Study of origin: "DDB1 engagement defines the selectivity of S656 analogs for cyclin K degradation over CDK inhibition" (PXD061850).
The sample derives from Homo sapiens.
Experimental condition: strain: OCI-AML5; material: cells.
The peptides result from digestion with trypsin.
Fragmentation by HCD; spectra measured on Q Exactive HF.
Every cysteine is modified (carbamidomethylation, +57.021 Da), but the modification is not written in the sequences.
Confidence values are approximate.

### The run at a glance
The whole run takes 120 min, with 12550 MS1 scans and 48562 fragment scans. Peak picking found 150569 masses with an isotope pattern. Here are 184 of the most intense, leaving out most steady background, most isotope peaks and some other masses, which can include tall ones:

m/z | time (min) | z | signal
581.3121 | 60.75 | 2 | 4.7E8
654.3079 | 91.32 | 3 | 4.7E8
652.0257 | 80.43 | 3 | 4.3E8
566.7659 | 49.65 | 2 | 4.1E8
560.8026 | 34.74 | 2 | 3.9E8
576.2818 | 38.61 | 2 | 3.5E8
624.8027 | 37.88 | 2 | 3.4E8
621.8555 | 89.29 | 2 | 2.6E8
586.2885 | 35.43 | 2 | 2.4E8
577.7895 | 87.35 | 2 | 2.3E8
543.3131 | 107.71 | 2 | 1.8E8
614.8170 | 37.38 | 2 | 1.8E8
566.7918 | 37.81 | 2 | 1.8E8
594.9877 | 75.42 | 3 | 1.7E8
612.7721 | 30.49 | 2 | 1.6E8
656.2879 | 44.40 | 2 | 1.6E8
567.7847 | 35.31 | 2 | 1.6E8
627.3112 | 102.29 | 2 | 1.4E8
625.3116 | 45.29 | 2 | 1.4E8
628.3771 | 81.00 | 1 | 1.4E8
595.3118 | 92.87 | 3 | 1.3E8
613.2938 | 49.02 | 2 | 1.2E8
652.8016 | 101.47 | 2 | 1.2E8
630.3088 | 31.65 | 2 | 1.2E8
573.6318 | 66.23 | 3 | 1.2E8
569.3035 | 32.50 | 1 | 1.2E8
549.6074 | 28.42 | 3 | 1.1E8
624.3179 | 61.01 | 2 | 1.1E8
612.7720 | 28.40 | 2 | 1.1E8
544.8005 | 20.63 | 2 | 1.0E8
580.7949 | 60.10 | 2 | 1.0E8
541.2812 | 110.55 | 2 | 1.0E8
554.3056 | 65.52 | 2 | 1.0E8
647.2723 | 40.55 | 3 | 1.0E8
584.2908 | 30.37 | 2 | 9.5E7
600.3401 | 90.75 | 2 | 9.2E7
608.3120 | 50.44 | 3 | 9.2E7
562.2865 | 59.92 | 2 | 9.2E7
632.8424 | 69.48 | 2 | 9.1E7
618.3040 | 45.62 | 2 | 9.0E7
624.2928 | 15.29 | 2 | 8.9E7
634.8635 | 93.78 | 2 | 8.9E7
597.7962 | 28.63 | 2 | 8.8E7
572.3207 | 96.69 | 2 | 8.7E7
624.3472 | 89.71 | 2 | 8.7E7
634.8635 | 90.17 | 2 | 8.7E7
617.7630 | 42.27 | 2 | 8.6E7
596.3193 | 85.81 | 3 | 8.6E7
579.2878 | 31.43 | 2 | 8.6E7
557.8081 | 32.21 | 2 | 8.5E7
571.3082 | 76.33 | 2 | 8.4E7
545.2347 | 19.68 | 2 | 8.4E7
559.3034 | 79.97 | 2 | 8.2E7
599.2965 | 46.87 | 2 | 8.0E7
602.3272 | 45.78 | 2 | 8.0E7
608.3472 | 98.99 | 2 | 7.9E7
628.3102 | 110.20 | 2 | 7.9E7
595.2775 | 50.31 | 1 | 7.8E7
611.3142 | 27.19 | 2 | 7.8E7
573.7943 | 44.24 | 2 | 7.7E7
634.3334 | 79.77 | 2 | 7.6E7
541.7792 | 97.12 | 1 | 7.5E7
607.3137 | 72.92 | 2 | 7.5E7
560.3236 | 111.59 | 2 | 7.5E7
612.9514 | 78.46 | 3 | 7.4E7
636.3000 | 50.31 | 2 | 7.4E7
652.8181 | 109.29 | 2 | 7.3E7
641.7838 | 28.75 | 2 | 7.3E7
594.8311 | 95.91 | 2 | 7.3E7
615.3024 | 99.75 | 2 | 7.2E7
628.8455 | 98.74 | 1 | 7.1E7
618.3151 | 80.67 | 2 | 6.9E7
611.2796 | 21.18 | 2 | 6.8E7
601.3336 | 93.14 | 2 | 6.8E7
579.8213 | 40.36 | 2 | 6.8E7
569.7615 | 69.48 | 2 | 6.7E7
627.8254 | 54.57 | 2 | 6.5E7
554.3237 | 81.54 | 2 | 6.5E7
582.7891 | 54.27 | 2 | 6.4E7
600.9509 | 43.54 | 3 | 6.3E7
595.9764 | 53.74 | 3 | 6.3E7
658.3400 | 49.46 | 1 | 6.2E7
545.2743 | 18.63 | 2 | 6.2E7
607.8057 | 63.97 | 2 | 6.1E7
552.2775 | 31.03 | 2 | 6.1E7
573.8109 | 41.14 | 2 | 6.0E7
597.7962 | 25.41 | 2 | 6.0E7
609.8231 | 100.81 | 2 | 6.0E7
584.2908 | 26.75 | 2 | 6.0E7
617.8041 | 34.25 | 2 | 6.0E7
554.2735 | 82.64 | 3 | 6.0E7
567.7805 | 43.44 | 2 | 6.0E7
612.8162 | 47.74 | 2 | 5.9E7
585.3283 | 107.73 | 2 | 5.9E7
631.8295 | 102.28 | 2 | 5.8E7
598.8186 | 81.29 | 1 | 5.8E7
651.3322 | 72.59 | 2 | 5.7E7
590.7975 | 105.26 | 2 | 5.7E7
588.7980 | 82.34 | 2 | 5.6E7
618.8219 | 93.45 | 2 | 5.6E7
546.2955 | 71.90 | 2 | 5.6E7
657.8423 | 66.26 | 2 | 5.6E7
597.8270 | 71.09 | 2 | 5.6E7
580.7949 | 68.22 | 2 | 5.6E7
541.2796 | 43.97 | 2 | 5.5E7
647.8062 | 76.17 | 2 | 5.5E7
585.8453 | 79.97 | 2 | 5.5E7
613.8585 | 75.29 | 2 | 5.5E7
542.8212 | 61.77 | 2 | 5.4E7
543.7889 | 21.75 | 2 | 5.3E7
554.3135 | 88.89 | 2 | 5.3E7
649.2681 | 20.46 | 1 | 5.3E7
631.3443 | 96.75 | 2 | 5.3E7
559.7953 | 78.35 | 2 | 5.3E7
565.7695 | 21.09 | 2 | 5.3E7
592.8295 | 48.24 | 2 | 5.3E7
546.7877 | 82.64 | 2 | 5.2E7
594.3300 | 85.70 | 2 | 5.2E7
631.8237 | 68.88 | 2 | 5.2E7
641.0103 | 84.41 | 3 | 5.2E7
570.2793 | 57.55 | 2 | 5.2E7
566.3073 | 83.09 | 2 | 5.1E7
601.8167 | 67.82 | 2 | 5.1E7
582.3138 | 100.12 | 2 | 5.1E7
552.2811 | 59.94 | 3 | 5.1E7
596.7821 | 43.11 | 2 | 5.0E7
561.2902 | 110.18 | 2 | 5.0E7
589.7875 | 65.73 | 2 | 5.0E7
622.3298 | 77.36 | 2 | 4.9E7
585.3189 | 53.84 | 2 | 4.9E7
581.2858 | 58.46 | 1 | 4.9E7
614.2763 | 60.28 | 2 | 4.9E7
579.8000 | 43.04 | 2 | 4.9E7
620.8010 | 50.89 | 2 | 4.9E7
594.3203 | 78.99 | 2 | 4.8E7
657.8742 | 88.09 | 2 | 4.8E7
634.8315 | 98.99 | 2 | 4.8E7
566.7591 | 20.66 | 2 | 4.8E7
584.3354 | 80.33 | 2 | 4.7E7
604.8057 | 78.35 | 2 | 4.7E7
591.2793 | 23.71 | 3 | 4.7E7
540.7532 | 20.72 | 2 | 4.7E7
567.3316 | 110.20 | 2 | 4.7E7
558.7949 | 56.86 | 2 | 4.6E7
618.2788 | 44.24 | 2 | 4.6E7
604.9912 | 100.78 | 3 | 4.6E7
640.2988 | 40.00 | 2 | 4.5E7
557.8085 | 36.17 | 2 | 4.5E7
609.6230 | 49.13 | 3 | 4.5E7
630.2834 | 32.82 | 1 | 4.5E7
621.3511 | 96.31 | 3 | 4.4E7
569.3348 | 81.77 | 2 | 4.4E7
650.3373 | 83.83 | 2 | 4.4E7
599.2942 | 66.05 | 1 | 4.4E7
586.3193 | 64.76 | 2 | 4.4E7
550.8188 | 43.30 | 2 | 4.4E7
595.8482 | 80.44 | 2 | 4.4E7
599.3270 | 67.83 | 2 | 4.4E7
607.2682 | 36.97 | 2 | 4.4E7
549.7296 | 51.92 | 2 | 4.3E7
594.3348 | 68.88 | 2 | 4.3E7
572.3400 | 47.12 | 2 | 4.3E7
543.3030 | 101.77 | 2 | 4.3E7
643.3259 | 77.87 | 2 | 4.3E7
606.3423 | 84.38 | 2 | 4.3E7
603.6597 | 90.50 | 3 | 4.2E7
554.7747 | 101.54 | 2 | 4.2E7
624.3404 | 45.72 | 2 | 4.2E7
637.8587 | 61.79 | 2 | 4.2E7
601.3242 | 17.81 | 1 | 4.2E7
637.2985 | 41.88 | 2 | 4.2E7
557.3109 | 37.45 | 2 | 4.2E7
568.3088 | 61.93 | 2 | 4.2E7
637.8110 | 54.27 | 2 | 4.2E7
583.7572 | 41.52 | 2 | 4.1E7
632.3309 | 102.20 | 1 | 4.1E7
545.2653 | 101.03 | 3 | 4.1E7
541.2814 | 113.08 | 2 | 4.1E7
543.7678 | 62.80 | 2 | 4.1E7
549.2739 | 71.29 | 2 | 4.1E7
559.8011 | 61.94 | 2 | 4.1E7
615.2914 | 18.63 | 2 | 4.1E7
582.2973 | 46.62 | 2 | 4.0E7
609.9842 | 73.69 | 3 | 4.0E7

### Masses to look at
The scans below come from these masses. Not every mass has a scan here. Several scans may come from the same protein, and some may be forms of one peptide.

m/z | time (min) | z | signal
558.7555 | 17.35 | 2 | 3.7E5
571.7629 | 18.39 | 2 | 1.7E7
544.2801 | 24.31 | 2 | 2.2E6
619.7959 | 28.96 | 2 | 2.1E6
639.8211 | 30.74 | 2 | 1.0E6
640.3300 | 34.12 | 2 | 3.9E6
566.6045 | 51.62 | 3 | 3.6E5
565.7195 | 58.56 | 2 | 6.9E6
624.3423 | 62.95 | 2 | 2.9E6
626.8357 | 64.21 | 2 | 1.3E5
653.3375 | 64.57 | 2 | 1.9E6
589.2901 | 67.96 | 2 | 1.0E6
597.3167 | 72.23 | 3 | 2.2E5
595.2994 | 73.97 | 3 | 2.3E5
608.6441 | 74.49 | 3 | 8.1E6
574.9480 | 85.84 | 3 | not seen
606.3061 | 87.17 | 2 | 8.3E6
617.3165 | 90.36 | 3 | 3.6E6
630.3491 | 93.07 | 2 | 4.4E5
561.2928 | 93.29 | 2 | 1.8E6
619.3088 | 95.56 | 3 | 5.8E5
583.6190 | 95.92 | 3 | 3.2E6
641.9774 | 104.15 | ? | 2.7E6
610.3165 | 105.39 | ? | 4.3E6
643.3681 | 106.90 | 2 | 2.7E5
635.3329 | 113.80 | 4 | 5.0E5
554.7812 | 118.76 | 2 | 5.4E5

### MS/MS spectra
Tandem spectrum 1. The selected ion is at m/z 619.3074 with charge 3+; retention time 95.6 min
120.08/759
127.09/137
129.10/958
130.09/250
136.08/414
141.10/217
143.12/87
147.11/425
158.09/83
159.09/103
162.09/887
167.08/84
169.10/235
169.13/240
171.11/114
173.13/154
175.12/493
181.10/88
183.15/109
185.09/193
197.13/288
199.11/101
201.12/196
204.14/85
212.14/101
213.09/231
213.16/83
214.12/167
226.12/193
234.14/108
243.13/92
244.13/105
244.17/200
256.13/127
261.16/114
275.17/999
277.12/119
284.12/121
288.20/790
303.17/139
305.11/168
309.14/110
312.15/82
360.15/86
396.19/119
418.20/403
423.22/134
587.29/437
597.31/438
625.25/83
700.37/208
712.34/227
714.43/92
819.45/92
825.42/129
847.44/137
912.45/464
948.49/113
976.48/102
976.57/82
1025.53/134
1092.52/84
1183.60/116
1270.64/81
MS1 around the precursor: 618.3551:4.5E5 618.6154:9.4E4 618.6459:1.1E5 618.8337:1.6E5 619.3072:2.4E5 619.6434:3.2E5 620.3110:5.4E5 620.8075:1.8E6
Best match: (+26)-LYDPASGTISLDGHDIR
Confidence: 90%
Peak identities: 275.17 -> a2 | 288.20 -> y2 | 175.12 -> y1 | 912.45 -> y8 | 597.31 -> y5 | 136.08 -> immonium Y | 418.20 -> b3 | 712.34 -> y6 | 303.17 -> b2 | 1025.53 -> y9 | 825.42 -> y7 | 256.13 -> int. PAS | 284.12 -> int. DPA | 1183.60 -> y11 | 158.09 -> y1-NH3 | 1270.64 -> y12

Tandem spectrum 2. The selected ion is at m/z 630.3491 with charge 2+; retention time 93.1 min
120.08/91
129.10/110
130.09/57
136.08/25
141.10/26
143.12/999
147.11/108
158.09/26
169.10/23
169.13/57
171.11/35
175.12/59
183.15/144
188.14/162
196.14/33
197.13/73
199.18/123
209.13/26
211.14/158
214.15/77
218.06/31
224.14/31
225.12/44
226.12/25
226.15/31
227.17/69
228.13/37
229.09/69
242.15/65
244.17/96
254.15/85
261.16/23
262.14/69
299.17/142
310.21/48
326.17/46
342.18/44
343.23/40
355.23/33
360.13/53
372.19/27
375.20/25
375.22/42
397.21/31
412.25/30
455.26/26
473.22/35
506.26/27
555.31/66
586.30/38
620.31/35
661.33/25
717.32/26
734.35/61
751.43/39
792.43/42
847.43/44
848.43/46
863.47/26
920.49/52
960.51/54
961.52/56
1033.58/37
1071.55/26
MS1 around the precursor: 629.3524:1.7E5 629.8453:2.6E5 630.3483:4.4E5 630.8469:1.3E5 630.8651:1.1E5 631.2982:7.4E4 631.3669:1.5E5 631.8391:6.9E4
Best match: QLLLMASQMPK
Confidence: 90%
Peak identities: 129.10 -> y1-H2O | 147.11 -> y1 | 244.17 -> y2 | 214.15 -> a2 | 242.15 -> b2 | 130.09 -> y1-NH3 | 225.12 -> b2-NH3 | 355.23 -> b3 | 224.14 -> b2-H2O | 226.15 -> y2-H2O | 661.33 -> y6 | 375.20 -> y3
Probable co-eluting peptide: APLDIPVPDPVK (2+), giving 169.10 -> b2 | 343.23 -> y3 | 397.21 -> b4 | 555.31 -> y5 | 751.43 -> y7

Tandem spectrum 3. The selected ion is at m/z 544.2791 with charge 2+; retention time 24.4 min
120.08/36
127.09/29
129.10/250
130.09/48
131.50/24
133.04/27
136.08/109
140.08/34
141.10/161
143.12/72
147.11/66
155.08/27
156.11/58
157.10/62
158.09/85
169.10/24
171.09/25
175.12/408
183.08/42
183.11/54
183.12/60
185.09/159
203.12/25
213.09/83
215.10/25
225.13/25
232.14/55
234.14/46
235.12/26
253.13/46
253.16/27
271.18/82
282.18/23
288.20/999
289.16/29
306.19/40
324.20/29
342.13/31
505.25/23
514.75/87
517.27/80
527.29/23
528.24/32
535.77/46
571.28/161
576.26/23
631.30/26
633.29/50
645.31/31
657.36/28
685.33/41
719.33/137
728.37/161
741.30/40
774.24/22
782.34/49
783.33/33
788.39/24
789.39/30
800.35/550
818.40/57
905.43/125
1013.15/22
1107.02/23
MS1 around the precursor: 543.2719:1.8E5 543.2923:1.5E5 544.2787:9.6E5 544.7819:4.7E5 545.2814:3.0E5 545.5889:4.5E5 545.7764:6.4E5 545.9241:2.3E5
Best match: (+26)-RSVSDNDIR
Confidence: 85%
Peak identities: 288.20 -> y2 | 800.35 -> b7 | 175.12 -> y1 | 571.28 -> b5 | 719.33 -> y6 | 905.43 -> y8 | 158.09 -> y1-NH3 | 271.18 -> y2-NH3 | 517.27 -> y4 | 183.12 -> b1 | 818.40 -> y7 | 782.34 -> b7-H2O | 535.77 -> parent-NH3 2+ | 253.13 -> b2-NH3 | 685.33 -> b6 | 783.33 -> b7-NH3

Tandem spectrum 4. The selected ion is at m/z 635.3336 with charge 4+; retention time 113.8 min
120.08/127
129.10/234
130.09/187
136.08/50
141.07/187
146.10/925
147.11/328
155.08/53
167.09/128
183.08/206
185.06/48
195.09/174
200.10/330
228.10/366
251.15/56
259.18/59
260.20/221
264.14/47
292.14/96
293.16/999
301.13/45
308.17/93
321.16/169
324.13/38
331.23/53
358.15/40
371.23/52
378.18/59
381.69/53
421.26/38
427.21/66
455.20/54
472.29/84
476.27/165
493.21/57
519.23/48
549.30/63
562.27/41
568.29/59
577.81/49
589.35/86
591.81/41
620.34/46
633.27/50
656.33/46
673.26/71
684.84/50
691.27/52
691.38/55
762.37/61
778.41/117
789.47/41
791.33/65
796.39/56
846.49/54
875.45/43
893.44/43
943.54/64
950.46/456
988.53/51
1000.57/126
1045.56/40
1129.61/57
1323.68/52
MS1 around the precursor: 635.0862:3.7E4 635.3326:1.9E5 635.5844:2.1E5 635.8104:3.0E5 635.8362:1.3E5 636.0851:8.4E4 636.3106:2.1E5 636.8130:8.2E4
Best match: (+26)-SNPGHYLGHLIGHEGPGSLLSELK
Confidence: 85%
Peak identities: 228.10 -> b2 | 200.10 -> a2 | 147.11 -> y1 | 129.10 -> y1-H2O | 260.20 -> y2 | 130.09 -> y1-NH3 | 476.27 -> y4 | 1000.57 -> y10 | 292.14 -> int. PGH | 308.17 -> int. LGH | 589.35 -> y5 | 943.54 -> y9 | 568.29 -> int. PGHYL | 1129.61 -> y11 | 846.49 -> y8 | 455.20 -> int. PGHY | 1323.68 -> y13 | 371.23 -> y3-H2O | 136.08 -> immonium Y | 519.23 -> b5 | 789.47 -> y7 | 358.15 -> int. GHY | 324.13 -> int. GHE | 421.26 -> int. LGHL

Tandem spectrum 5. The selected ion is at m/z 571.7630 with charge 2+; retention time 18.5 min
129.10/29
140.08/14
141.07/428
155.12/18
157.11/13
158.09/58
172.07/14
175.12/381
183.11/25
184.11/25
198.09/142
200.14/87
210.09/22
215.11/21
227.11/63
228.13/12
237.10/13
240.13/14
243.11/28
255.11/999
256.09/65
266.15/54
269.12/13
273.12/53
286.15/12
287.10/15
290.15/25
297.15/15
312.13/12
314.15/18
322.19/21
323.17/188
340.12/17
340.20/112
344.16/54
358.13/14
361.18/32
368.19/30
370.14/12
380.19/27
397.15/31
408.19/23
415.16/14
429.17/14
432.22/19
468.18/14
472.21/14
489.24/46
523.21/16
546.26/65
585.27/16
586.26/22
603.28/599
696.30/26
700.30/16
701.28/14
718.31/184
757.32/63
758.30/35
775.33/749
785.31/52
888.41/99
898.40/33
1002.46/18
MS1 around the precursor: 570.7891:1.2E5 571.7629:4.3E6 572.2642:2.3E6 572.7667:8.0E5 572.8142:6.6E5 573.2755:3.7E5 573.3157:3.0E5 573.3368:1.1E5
Best match: (+26)-GGNIGDGGGAADR
Confidence: 85%
Peak identities: 255.11 -> b3 | 775.33 -> y9 | 603.28 -> y7 | 141.07 -> b2 | 175.12 -> y1 | 718.31 -> y8 | 340.20 -> a4 | 888.41 -> y10 | 200.14 -> int. NI-CO | 546.26 -> y6 | 757.32 -> y9-H2O | 227.11 -> a3 | 158.09 -> y1-NH3 | 344.16 -> y3-NH3 | 273.12 -> y2-NH3 | 489.24 -> y5 | 758.30 -> y9-NH3 | 361.18 -> y3 | 368.19 -> b4 | 243.11 -> int. GGGA | 290.15 -> y2 | 408.19 -> b5-NH3 | 586.26 -> y7-NH3 | 432.22 -> y4 | 1002.46 -> y11 | 700.30 -> y8-H2O | 585.27 -> y7-H2O | 523.21 -> b6-NH3 | 287.10 -> int. GDGG | 701.28 -> y8-NH3 | 172.07 -> int. GN | 472.21 -> y5-NH3 | 237.10 -> b3-H2O | 157.11 -> y1-H2O | 228.13 -> int. NI

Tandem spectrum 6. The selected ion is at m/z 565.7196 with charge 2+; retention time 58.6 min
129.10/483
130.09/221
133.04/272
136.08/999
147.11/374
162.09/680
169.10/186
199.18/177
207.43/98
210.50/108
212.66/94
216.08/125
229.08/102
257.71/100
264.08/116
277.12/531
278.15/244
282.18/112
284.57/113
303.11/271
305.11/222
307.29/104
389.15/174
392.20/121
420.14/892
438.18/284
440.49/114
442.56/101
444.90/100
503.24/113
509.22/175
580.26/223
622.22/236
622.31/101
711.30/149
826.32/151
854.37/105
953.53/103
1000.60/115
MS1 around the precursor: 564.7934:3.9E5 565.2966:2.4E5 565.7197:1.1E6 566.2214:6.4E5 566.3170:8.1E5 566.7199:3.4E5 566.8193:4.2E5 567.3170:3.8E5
Best match: (+26)-YDDMAACMK
Confidence: 90%
Peak identities: 136.08 -> immonium Y | 420.14 -> b3 | 162.09 -> a1 | 277.12 -> a2 | 129.10 -> y1-H2O | 147.11 -> y1 | 438.18 -> y3 | 133.04 -> immonium C(cam) | 303.11 -> int. AAC | 278.15 -> y2 | 622.22 -> b5 | 580.26 -> y5 | 305.11 -> b2 | 130.09 -> y1-NH3 | 509.22 -> y4 | 389.15 -> int. DMAA | 826.32 -> y7 | 711.30 -> y6

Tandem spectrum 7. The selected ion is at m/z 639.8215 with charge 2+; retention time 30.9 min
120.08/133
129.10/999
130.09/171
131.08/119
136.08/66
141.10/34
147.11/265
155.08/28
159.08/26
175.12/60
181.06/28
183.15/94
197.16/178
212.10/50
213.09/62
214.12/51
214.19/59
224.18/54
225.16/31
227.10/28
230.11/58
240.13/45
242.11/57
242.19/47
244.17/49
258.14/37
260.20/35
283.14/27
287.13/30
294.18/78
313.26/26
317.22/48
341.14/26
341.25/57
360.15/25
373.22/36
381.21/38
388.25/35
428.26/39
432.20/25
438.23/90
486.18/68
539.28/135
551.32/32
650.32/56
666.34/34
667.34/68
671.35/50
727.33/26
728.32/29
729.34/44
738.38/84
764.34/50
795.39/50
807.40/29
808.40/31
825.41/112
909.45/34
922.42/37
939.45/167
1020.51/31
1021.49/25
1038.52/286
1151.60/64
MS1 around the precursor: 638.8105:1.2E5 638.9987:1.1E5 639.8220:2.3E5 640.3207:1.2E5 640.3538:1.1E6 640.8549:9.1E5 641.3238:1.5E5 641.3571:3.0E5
Best match: (+26)-SQNKEDYAGLK
Confidence: 90%
Peak identities: 129.10 -> y1-H2O | 147.11 -> y1 | 130.09 -> y1-NH3 | 136.08 -> immonium Y | 242.11 -> b2 | 214.12 -> a2 | 795.39 -> y7 | 317.22 -> y3 | 242.19 -> y2-H2O | 260.20 -> y2 | 388.25 -> y4 | 666.34 -> y6 | 551.32 -> y5 | 728.32 -> b6

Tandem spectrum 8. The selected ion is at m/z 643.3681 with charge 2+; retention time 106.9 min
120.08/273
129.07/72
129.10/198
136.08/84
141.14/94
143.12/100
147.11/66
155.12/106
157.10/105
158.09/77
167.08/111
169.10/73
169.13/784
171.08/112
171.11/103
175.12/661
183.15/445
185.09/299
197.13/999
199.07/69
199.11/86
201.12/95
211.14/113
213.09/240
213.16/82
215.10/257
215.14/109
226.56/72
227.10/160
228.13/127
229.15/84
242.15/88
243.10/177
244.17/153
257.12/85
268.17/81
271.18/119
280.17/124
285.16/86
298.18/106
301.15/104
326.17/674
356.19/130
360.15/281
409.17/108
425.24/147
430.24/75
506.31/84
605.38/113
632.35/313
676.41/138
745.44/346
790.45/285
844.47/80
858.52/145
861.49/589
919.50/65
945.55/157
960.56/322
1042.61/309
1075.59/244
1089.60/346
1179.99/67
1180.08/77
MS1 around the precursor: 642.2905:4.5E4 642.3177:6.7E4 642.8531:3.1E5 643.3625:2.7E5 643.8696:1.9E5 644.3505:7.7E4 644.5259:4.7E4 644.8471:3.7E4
Best match: (+26)-VAEVANAVAFIR
Confidence: 85%
Peak identities: 197.13 -> b2 | 169.13 -> a2 | 326.17 -> b3 | 175.12 -> y1 | 861.49 -> y8 | 1089.60 -> y10 | 960.56 -> y9 | 790.45 -> y7 | 120.08 -> immonium F | 425.24 -> b4 | 676.41 -> y6 | 356.19 -> int. VANA | 271.18 -> y2-NH3 | 605.38 -> y5 | 298.18 -> a3 | 171.11 -> int. VA | 143.12 -> int. VA-CO | 242.15 -> int. AVA | 285.16 -> int. VAN | 257.12 -> int. ANA | 506.31 -> y4 | 844.47 -> y8-NH3 | 158.09 -> y1-NH3

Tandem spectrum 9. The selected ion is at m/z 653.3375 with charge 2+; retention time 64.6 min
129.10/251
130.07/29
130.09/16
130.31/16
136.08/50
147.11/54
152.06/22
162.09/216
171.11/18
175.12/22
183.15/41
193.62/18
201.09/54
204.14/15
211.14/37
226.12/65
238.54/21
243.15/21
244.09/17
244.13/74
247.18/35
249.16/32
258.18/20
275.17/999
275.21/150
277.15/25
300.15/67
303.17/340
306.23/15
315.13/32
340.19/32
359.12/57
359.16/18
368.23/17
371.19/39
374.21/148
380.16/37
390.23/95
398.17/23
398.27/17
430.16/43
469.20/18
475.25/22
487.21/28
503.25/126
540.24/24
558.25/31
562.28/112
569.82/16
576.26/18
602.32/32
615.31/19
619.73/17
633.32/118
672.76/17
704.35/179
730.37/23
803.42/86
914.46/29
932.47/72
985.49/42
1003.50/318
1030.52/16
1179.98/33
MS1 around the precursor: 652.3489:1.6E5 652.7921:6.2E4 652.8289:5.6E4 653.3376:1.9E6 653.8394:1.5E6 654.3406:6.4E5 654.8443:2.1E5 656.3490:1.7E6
Best match: (+26)-YLAEVAAGDDKK
Confidence: 85%
Peak identities: 275.17 -> a2 | 303.17 -> b2 | 1003.50 -> y10 | 129.10 -> y1-H2O | 162.09 -> a1 | 704.35 -> y7 | 275.21 -> y2 | 374.21 -> b3 | 503.25 -> b4 | 633.32 -> y6 | 562.28 -> y5 | 390.23 -> y3 | 803.42 -> y8 | 244.13 -> int. DK | 932.47 -> y9 | 300.15 -> int. AEV | 359.12 -> int. AGDD | 201.09 -> int. AE | 147.11 -> y1 | 136.08 -> immonium Y | 985.49 -> y10-H2O | 371.19 -> int. AEVA | 602.32 -> b5 | 315.13 -> int. AAGD | 914.46 -> y9-H2O | 475.25 -> a4 | 258.18 -> y2-NH3 | 615.31 -> y6-H2O | 171.11 -> int. VA | 359.16 -> int. DDK | 244.09 -> int. AGD | 130.09 -> y1-NH3

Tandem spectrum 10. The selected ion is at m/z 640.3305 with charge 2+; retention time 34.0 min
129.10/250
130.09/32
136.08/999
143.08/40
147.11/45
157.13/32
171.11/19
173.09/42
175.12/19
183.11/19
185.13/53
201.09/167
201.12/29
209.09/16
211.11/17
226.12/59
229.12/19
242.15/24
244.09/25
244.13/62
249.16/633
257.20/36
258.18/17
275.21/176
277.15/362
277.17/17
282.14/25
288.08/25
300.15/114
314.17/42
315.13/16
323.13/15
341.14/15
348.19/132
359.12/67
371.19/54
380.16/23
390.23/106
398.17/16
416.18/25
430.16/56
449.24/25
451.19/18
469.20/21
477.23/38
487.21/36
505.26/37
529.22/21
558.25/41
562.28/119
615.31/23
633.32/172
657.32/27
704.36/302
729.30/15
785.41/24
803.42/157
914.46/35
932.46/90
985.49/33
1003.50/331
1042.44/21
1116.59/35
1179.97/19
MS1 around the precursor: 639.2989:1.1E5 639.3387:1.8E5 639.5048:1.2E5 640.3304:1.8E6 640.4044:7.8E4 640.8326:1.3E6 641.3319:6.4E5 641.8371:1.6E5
Relative to scan 9, the neutral mass is about 26.01 Da lighter. Recurring here: scan 9's y2, y3, y5, y6, y7, y8, y9 and y10. Moved by the same mass: that scan's b2 to 277.15, b3 to 348.19, b4 to 477.23.
Best match: YLAEVAAGDDKK
Confidence: 99%
Peak identities: 136.08 -> immonium Y | 249.16 -> a2 | 277.15 -> b2 | 1003.50 -> y10 | 704.36 -> y7 | 129.10 -> y1-H2O | 275.21 -> y2 | 633.32 -> y6 | 201.09 -> int. AE | 803.42 -> y8 | 348.19 -> b3 | 562.28 -> y5 | 300.15 -> int. AEV | 390.23 -> y3 | 932.46 -> y9 | 359.12 -> int. AGDD | 244.13 -> int. DK | 371.19 -> int. AEVA | 185.13 -> int. LA | 147.11 -> y1 | 173.09 -> int. AE-CO | 314.17 -> int. LAE | 143.08 -> int. AA | 477.23 -> b4 | 505.26 -> y4 | 257.20 -> y2-H2O | 1116.59 -> y11 | 914.46 -> y9-H2O | 985.49 -> y10-H2O | 157.13 -> int. LA-CO | 130.09 -> y1-NH3 | 201.12 -> int. EV-CO | 244.09 -> int. AGD | 288.08 -> int. GDD | 282.14 -> int. AEV-H2O | 416.18 -> int. GDDK | 449.24 -> a4 | 242.15 -> int. VAA | 785.41 -> y8-H2O | 615.31 -> y6-H2O | 229.12 -> int. EV | 171.11 -> int. VA | 211.11 -> int. EV-H2O | 258.18 -> y2-NH3 | 315.13 -> int. AAGD

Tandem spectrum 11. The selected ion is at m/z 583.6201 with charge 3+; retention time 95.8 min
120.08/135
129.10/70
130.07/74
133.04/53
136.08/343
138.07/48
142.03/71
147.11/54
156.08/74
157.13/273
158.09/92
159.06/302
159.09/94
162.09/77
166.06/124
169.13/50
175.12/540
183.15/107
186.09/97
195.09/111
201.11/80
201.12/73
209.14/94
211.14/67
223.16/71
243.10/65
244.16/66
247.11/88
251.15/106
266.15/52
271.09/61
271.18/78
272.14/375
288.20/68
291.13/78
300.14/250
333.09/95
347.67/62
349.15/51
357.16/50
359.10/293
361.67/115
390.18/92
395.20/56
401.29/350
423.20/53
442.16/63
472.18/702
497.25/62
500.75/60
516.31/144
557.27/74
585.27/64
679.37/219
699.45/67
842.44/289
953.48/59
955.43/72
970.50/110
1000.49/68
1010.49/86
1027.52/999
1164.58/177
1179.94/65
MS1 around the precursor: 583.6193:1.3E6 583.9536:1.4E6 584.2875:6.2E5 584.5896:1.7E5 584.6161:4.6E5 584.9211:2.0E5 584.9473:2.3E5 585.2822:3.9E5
Best match: (+26)-ICGDIHGQYYDLLR
Confidence: 90%
Peak identities: 1027.52 -> y8 | 472.18 -> b4 | 175.12 -> y1 | 272.14 -> a2 | 401.29 -> y3 | 136.08 -> immonium Y | 842.44 -> y6 | 300.14 -> b2 | 679.37 -> y5 | 1164.58 -> y9 | 516.31 -> y4 | 361.67 -> b6 2+ | 195.09 -> int. HG | 970.50 -> y7 | 251.15 -> int. IH | 186.09 -> int. GQ | 333.09 -> int. CGD | 158.09 -> y1-NH3 | 390.18 -> b7 2+ | 1010.49 -> y8-NH3 | 271.18 -> y2-NH3 | 557.27 -> a5 | 223.16 -> int. IH-CO | 288.20 -> y2 | 585.27 -> b5 | 442.16 -> int. YYD | 953.48 -> y7-NH3 | 423.20 -> int. GDIH | 133.04 -> immonium C(cam) | 349.15 -> int. GQY | 357.16 -> b3

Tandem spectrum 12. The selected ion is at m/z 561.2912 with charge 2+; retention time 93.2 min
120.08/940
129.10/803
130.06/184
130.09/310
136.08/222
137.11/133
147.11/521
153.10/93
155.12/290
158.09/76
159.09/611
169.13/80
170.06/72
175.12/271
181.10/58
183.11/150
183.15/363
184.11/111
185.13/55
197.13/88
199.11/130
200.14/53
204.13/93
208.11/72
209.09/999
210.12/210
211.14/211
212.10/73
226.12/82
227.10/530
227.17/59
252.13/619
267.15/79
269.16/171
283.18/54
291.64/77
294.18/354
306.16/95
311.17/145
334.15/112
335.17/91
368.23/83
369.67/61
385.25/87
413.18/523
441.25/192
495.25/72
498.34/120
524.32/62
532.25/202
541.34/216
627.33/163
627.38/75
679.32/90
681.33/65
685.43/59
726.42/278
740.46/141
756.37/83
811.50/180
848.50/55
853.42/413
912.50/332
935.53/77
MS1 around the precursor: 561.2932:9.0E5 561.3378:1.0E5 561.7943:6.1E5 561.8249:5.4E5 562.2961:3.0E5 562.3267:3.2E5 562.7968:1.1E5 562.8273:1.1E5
Best match: (+26)-NKPEWFFK
Confidence: 85%
Peak identities: 120.08 -> immonium F | 129.10 -> y1-H2O | 252.13 -> b2-NH3 | 159.09 -> immonium W | 413.18 -> int. PEW | 147.11 -> y1 | 853.42 -> y6 | 294.18 -> y2 | 130.09 -> y1-NH3 | 441.25 -> y3 | 269.16 -> b2 | 627.33 -> y4 | 756.37 -> y5 | 495.25 -> b4 | 681.33 -> b5

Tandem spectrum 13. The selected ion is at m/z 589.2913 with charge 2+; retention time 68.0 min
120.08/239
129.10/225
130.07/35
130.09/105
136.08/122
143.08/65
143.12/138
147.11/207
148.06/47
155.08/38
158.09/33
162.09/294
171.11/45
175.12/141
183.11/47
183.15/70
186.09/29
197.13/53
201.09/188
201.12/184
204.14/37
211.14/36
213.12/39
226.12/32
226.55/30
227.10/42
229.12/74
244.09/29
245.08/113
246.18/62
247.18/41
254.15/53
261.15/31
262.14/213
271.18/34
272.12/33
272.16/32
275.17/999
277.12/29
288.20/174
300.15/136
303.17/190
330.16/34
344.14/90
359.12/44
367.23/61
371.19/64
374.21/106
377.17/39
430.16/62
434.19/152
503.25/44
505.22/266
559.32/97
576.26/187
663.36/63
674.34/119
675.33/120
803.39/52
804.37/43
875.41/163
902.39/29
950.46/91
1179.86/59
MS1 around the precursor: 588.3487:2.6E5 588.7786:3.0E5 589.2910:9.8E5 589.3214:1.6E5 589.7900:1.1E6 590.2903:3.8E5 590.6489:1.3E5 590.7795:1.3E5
Against scan 9, this peptide measures about 128.09 Da lighter. The peaks in common include scan 9's b2, b3, b4 and y1. Shifted by that mass: scan 9's y3 to 262.14 (y2 here), y5 to 434.19 (y4 here), y6 to 505.22 (y5 here), y7 to 576.26 (y6 here), y8 to 675.33 (y7 here).
Best match: (+26)-YLAEVAAGDDK
Confidence: 85%
Peak identities: 275.17 -> a2 | 162.09 -> a1 | 505.22 -> y5 | 129.10 -> y1-H2O | 262.14 -> y2 | 147.11 -> y1 | 303.17 -> b2 | 201.09 -> int. AE | 576.26 -> y6 | 201.12 -> int. EV-CO | 875.41 -> y9 | 434.19 -> y4 | 143.12 -> int. VA-CO | 300.15 -> int. AEV | 136.08 -> immonium Y | 675.33 -> y7 | 374.21 -> b3 | 130.09 -> y1-NH3 | 229.12 -> int. EV | 143.08 -> int. AA | 371.19 -> int. AEVA | 171.11 -> int. VA | 503.25 -> b4 | 359.12 -> int. AGDD | 804.37 -> y8 | 377.17 -> y3 | 244.09 -> int. AGD

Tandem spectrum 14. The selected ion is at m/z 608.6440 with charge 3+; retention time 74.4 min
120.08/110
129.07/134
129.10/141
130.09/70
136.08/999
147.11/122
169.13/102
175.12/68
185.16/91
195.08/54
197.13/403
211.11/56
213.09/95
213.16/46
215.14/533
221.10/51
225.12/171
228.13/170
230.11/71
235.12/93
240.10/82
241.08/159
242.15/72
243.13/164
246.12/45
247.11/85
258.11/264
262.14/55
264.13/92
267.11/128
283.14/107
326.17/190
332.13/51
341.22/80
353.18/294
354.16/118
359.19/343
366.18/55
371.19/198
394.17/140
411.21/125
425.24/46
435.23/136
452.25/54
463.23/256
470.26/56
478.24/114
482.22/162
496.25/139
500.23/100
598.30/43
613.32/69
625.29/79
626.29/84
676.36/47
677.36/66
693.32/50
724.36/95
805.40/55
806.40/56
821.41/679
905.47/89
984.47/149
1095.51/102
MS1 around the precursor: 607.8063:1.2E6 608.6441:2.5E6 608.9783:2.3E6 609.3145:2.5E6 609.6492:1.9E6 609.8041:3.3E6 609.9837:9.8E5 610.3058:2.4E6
Best match: ELQELVQYPVEHPDK
Confidence: 99%
Peak identities: 136.08 -> immonium Y | 821.41 -> y7 | 215.14 -> a2 | 197.13 -> int. PV | 359.19 -> y3 | 353.18 -> b3-H2O | 258.11 -> int. QE | 463.23 -> int. PVEH | 371.19 -> b3 | 326.17 -> int. PVE | 225.12 -> b2-H2O | 228.13 -> int. VQ | 243.13 -> b2 | 482.22 -> b4-H2O | 984.47 -> y8 | 129.10 -> y1-H2O | 496.25 -> y4 | 267.11 -> int. EH | 411.21 -> y7 2+ | 147.11 -> y1 | 354.16 -> b3-NH3 | 478.24 -> y4-H2O | 169.13 -> int. PV-CO | 1095.51 -> y9-NH3 | 500.23 -> b4 | 724.36 -> y6 | 213.09 -> int. PD | 235.12 -> int. HP | 185.16 -> int. LV-CO | 240.10 -> int. QE-H2O | 341.22 -> int. LVQ | 625.29 -> y5 | 242.15 -> int. LQ | 230.11 -> int. QE-CO | 130.09 -> y1-NH3 | 613.32 -> b5 | 470.26 -> int. QELV | 262.14 -> y2 | 366.18 -> int. VEH | 213.16 -> int. LV

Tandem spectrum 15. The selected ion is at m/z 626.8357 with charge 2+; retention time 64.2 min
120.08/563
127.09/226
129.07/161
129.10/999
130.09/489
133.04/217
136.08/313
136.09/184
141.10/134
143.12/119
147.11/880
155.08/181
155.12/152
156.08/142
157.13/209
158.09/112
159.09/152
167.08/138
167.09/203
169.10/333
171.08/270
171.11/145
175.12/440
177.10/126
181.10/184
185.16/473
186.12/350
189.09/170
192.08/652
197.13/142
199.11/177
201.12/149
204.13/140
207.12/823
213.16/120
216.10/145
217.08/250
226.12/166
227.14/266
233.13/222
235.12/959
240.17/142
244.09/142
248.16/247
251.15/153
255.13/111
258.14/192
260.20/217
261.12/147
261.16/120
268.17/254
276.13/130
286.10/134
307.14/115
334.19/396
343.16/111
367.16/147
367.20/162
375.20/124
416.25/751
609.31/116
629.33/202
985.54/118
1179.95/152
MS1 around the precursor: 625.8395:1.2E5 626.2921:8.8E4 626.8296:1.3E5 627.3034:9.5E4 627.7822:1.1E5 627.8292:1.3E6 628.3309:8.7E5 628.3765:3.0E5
Best match: (+26)-AHVFQIDPATK
Confidence: 85%
Peak identities: 129.10 -> y1-H2O | 235.12 -> b2 | 147.11 -> y1 | 207.12 -> a2 | 416.25 -> y4 | 120.08 -> immonium F | 130.09 -> y1-NH3 | 334.19 -> b3 | 248.16 -> y2 | 375.20 -> int. VFQ | 609.31 -> b5

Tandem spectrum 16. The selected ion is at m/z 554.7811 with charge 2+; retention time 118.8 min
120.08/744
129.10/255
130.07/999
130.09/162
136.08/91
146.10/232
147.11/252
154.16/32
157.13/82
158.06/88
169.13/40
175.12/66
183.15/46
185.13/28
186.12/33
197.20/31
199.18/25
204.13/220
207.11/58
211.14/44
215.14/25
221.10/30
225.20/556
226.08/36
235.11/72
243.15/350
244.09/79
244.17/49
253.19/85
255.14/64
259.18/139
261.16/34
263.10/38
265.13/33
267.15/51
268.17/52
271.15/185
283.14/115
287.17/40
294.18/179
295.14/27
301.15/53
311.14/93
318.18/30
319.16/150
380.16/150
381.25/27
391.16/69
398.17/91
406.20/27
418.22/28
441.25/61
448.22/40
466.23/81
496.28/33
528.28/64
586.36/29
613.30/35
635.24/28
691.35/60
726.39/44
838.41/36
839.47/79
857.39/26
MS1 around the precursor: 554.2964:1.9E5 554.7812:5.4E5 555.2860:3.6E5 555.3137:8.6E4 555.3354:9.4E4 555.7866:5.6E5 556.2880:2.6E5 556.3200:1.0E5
Best match: (+26)-MLFYSFFK
Confidence: 90%
Peak identities: 130.07 -> a1 | 120.08 -> immonium F | 243.15 -> a2 | 129.10 -> y1-H2O | 147.11 -> y1 | 271.15 -> b2 | 294.18 -> y2 | 130.09 -> y1-NH3 | 380.16 -> int. FYS-H2O | 283.14 -> int. FY-CO | 311.14 -> int. FY | 398.17 -> int. FYS | 136.08 -> immonium Y | 158.06 -> b1 | 235.11 -> int. SF | 528.28 -> y4 | 441.25 -> y3 | 691.35 -> y5 | 207.11 -> int. SF-CO | 267.15 -> int. FF-CO | 838.41 -> y6 | 261.16 -> int. LF | 418.22 -> b3 | 295.14 -> int. FF

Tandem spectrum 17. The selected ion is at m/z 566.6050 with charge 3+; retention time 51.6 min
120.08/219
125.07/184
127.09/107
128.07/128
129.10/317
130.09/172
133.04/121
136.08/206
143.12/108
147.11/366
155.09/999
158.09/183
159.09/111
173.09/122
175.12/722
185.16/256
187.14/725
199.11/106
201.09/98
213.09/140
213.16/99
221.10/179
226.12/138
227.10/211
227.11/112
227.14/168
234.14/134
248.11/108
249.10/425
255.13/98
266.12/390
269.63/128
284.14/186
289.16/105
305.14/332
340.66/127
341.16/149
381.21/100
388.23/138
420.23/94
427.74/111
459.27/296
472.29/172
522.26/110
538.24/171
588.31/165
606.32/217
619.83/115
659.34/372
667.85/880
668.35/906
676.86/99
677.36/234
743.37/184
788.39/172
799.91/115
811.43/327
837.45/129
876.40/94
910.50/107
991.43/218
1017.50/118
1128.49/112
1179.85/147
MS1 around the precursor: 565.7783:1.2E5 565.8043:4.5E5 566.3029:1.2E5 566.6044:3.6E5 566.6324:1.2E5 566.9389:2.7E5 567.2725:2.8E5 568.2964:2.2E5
Best match: (+26)-TCLHAAAAGGNVECIK
Confidence: 30%
Peak identities: 147.11 -> y1 | 305.14 -> b5 2+ | 129.10 -> y1-H2O | 130.09 -> y1-NH3 | 538.24 -> b4 | 128.07 -> b1 | 269.63 -> b4 2+ | 340.66 -> b6 2+ | 133.04 -> immonium C(cam) | 420.23 -> y3

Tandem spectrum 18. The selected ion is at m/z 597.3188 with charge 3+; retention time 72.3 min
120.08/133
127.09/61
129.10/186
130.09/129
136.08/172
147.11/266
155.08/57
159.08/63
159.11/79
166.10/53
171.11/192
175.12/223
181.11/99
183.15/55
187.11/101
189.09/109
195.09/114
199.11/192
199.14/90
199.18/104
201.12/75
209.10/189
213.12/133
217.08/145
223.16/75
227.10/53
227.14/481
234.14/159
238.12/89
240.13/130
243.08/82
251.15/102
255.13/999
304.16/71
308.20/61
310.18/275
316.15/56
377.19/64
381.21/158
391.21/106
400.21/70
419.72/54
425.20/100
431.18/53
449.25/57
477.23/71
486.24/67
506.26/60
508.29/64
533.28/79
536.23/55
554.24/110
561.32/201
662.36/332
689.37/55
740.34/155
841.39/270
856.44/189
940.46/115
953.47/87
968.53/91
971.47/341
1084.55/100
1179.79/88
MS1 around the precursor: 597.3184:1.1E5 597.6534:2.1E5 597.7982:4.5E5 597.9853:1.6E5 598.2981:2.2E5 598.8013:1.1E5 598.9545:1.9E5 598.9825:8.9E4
Best match: TPLHASVIN(deam)GHTLCLR
Confidence: 90%
Peak identities: 971.47 -> y8 | 662.36 -> y5 | 175.12 -> y1 | 561.32 -> y4 | 199.11 -> b2 | 171.11 -> a2 | 856.44 -> y7 | 391.21 -> y6-H2O 2+ | 1084.55 -> y9 | 953.47 -> y8-H2O | 304.16 -> b6 2+ | 477.23 -> y8-H2O 2+ | 400.21 -> y6 2+ | 486.24 -> y8 2+ | 449.25 -> b4 | 419.72 -> y7-H2O 2+

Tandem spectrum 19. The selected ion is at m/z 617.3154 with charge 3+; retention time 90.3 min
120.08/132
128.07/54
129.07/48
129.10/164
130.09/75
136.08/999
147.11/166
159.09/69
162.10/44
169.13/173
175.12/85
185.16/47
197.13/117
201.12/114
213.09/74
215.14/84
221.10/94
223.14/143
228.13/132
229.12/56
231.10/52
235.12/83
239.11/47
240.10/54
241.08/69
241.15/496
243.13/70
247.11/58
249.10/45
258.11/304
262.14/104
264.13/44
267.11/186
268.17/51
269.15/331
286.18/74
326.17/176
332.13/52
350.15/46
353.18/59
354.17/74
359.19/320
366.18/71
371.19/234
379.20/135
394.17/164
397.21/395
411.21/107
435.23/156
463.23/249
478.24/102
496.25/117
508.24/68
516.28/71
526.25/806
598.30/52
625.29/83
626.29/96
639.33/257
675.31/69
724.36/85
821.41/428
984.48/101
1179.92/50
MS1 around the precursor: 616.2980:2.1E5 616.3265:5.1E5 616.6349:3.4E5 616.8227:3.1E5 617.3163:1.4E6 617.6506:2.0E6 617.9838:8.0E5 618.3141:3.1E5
Against scan 14, the neutral mass is about 26.01 Da heavier. Shared peaks include scan 14's y2, y3, y4, y5, y6, y7, y7 2+ and y8. Moved by the same mass: that scan's b2 to 269.15, b3 to 397.21, b4 to 526.25, b5 to 639.33.
Best match: (+26)-ELQELVQYPVEHPDK
Confidence: 85%
Peak identities: 136.08 -> immonium Y | 526.25 -> b4 | 241.15 -> a2 | 821.41 -> y7 | 397.21 -> b3 | 269.15 -> b2 | 359.19 -> y3 | 258.11 -> int. QE | 639.33 -> b5 | 463.23 -> int. PVEH | 371.19 -> int. LQE | 267.11 -> int. EH | 326.17 -> int. PVE | 169.13 -> int. PV-CO | 147.11 -> y1 | 129.10 -> y1-H2O | 379.20 -> b3-H2O | 228.13 -> int. VQ | 496.25 -> y4 | 197.13 -> int. PV | 201.12 -> int. VE-CO | 411.21 -> y7 2+ | 262.14 -> y2 | 478.24 -> y4-H2O | 984.48 -> y8 | 724.36 -> y6 | 215.14 -> int. EL-CO | 625.29 -> y5 | 235.12 -> int. HP | 130.09 -> y1-NH3 | 213.09 -> int. PD | 366.18 -> int. VEH | 243.13 -> int. EL | 675.31 -> int. PVEHPD | 508.24 -> b4-H2O | 353.18 -> int. LQE-H2O | 229.12 -> int. VE | 240.10 -> int. QE-H2O | 128.07 -> a1 | 239.11 -> int. EH-CO | 350.15 -> int. HPD | 249.10 -> int. EH-H2O

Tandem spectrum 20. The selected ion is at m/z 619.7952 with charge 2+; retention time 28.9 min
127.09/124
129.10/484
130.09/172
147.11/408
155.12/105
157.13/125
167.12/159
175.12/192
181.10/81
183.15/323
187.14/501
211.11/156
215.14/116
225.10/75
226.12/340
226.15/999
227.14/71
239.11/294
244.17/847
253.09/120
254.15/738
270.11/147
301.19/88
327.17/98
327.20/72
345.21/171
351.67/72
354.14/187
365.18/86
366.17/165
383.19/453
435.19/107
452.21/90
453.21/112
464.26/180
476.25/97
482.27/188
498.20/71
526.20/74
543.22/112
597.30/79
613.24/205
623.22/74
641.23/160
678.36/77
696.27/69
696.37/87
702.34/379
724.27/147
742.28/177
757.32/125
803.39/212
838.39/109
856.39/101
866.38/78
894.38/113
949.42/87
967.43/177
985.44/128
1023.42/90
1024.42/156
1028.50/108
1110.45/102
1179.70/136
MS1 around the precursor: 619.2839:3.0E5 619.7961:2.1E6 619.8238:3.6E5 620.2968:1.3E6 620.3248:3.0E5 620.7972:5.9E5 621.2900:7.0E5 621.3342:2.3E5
Best match: (+26)-LNECVDHTPK
Confidence: 90%
Peak identities: 226.15 -> a2 | 244.17 -> y2 | 254.15 -> b2 | 129.10 -> y1-H2O | 383.19 -> b3 | 147.11 -> y1 | 239.11 -> int. HT | 482.27 -> y4 | 354.14 -> int. DHT | 464.26 -> y4-H2O | 967.43 -> y8-H2O | 130.09 -> y1-NH3 | 345.21 -> y3 | 366.17 -> b3-NH3 | 985.44 -> y8 | 757.32 -> b6 | 253.09 -> int. DH | 894.38 -> b7 | 543.22 -> b4 | 453.21 -> int. VDHT | 838.39 -> y7-H2O | 856.39 -> y7 | 696.37 -> y6 | 365.18 -> b3-H2O | 597.30 -> y5 | 866.38 -> a7 | 678.36 -> y6-H2O | 225.10 -> int. DH-CO | 526.20 -> b4-NH3 | 327.20 -> y3-H2O | 227.14 -> y2-NH3

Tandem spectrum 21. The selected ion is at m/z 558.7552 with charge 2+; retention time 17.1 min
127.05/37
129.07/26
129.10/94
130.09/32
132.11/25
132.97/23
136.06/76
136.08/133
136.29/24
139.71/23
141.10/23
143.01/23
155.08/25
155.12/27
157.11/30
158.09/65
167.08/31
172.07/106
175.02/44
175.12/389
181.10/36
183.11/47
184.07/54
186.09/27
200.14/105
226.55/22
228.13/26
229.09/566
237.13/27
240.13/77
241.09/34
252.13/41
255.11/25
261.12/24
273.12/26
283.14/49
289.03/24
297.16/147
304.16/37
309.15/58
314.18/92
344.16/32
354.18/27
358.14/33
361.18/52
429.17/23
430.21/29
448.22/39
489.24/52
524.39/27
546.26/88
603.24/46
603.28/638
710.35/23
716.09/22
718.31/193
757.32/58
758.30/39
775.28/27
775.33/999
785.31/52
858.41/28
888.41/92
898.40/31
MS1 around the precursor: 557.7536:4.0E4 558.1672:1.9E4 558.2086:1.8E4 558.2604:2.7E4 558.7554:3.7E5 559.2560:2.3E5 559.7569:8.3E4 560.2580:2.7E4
Against scan 5, this peptide measures about 26.02 Da lighter. Recurring here: scan 5's y1, y3, y5, y6, y7, y8, y9 and y10. Shifted by that mass: that scan's b3 to 229.09.
Best match: GGNIGDGGGAADR
Confidence: 99%
Peak identities: 775.33 -> y9 | 603.28 -> y7 | 229.09 -> b3 | 175.12 -> y1 | 718.31 -> y8 | 172.07 -> int. GN | 200.14 -> int. NI-CO | 888.41 -> y10 | 546.26 -> y6 | 158.09 -> y1-NH3 | 757.32 -> y9-H2O | 361.18 -> y3 | 489.24 -> y5 | 758.30 -> y9-NH3 | 344.16 -> y3-NH3 | 157.11 -> y1-H2O | 186.09 -> int. GGA | 228.13 -> int. NI | 273.12 -> y2-NH3 | 129.07 -> int. GA

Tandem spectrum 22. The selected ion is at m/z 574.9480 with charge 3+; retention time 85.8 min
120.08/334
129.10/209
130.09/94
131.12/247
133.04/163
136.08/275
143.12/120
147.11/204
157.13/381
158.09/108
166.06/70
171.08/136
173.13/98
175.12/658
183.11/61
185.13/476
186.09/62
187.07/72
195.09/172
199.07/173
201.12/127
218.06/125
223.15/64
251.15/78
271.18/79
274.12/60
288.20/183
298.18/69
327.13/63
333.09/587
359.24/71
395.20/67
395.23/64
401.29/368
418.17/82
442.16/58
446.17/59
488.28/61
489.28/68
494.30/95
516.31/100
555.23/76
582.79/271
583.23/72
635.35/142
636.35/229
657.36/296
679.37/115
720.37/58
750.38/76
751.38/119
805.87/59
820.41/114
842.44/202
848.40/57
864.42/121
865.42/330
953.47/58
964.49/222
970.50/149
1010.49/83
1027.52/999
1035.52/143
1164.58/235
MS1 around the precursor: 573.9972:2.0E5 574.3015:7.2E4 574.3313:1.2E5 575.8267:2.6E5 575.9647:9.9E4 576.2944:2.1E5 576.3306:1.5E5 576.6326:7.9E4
Against scan 11, this peptide measures about 26.02 Da lighter. Shared peaks include that scan's y2, y3, y4, y5, y6, y7, y8 and y9. Shifted by that mass: scan 11's b2 to 274.12, b4 to 446.17.
Best match: ICGDIHGQYYDLLR
Confidence: 99%
Peak identities: 1027.52 -> y8 | 175.12 -> y1 | 333.09 -> int. CGD | 401.29 -> y3 | 136.08 -> immonium Y | 582.79 -> y9 2+ | 1164.58 -> y9 | 842.44 -> y6 | 288.20 -> y2 | 133.04 -> immonium C(cam) | 970.50 -> y7 | 679.37 -> y5 | 158.09 -> y1-NH3 | 516.31 -> y4 | 1010.49 -> y8-NH3 | 418.17 -> a4 | 271.18 -> y2-NH3 | 274.12 -> b2 | 446.17 -> b4 | 953.47 -> y7-NH3 | 442.16 -> int. YYD

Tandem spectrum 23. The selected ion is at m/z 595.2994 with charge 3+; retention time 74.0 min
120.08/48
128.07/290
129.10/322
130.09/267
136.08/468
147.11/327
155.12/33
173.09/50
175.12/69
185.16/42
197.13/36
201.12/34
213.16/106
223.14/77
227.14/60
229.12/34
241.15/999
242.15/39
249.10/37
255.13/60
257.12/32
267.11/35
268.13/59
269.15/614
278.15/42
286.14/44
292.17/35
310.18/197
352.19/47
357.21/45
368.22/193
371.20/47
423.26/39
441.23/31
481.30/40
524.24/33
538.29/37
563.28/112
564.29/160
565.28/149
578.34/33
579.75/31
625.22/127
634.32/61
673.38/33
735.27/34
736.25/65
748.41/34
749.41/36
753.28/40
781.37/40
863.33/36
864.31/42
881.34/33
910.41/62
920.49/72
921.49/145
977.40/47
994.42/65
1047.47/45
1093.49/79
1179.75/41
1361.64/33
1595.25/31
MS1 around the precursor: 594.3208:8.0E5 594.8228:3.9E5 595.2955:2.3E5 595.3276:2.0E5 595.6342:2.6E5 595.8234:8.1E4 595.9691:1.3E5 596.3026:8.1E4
Best match: (+26)-IEVLQQHENEDIYK
Confidence: 90%
Peak identities: 241.15 -> a2 | 269.15 -> b2 | 136.08 -> immonium Y | 147.11 -> y1 | 129.10 -> y1-H2O | 130.09 -> y1-NH3 | 310.18 -> y2 | 368.22 -> b3 | 213.16 -> int. VL | 910.41 -> y7 | 1047.47 -> y8 | 185.16 -> int. VL-CO | 481.30 -> b4 | 781.37 -> y6 | 423.26 -> y3 | 242.15 -> int. LQ | 249.10 -> int. HE-H2O | 538.29 -> y4 | 267.11 -> int. HE | 292.17 -> y2-H2O | 229.12 -> int. EV | 201.12 -> int. EV-CO | 524.24 -> y8 2+ | 1361.64 -> b11 | 257.12 -> int. QQ | 579.75 -> y9-NH3 2+

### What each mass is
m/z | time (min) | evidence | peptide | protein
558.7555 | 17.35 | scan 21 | GGNIGDGGGAADR | VCP
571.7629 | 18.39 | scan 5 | (+26)-GGNIGDGGGAADR | VCP
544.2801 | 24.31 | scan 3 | (+26)-RSVSDNDIR | VCP
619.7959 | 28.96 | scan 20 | (+26)-LNECVDHTPK | GSTO1
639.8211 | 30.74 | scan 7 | (+26)-SQNKEDYAGLK | GSTO1
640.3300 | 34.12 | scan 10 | YLAEVAAGDDKK | YWHAZ
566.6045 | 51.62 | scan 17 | (+26)-TCLHAAAAGGNVECIK (only a guess) | ANKRD44, if the peptide is right
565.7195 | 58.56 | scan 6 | (+26)-YDDMAACMK | YWHAZ
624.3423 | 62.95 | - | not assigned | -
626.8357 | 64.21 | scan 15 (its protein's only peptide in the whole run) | (+26)-AHVFQIDPATK | HOMER3 (rests on one peptide)
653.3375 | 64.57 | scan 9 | (+26)-YLAEVAAGDDKK | YWHAZ
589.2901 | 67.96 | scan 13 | (+26)-YLAEVAAGDDK | YWHAZ
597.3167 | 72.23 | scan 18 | TPLHASVIN(deam)GHTLCLR | ANKRD44
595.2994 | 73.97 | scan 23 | (+26)-IEVLQQHENEDIYK | KPNA3
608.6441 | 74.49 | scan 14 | ELQELVQYPVEHPDK | VCP
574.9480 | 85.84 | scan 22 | ICGDIHGQYYDLLR | PPP1CA (or a close relative)
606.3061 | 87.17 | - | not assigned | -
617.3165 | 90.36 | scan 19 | (+26)-ELQELVQYPVEHPDK | VCP
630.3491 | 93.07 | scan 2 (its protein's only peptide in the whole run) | QLLLMASQMPK | FAR2 (rests on one peptide)
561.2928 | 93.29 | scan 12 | (+26)-NKPEWFFK | GSTO1
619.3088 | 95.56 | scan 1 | (+26)-LYDPASGTISLDGHDIR | ABCB10
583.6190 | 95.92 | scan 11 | (+26)-ICGDIHGQYYDLLR | PPP1CA (or a close relative)
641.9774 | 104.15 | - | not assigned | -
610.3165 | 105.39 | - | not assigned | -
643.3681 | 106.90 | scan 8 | (+26)-VAEVANAVAFIR | ABCB10
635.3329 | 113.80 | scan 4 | (+26)-SNPGHYLGHLIGHEGPGSLLSELK | IDE
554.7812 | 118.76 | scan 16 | (+26)-MLFYSFFK | LSM2

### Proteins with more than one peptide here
- Scans 1 and 8: 2 peptides of ATP-binding cassette sub-family B member 10, mitochondrial (ABCB10, Q9NRK6). These scans cover residues 543-559 and 606-617 of its 738 residues.
- Scans 3, 5, 14, 19 and 21: 3 peptides of Transitional endoplasmic reticulum ATPase (VCP, P55072). These scans cover residues 488-502, 587-599 and 745-753 of its 806 residues.
- Scans 6, 9, 10 and 13: 3 peptides of 14-3-3 protein zeta/delta (YWHAZ, P63104). These scans cover residues 19-27 and 128-139 of its 245 residues.
- Scans 7, 12 and 20: 3 peptides of Glutathione S-transferase omega-1 (GSTO1, P78417). These scans cover residues 58-65, 133-143 and 189-198 of its 241 residues.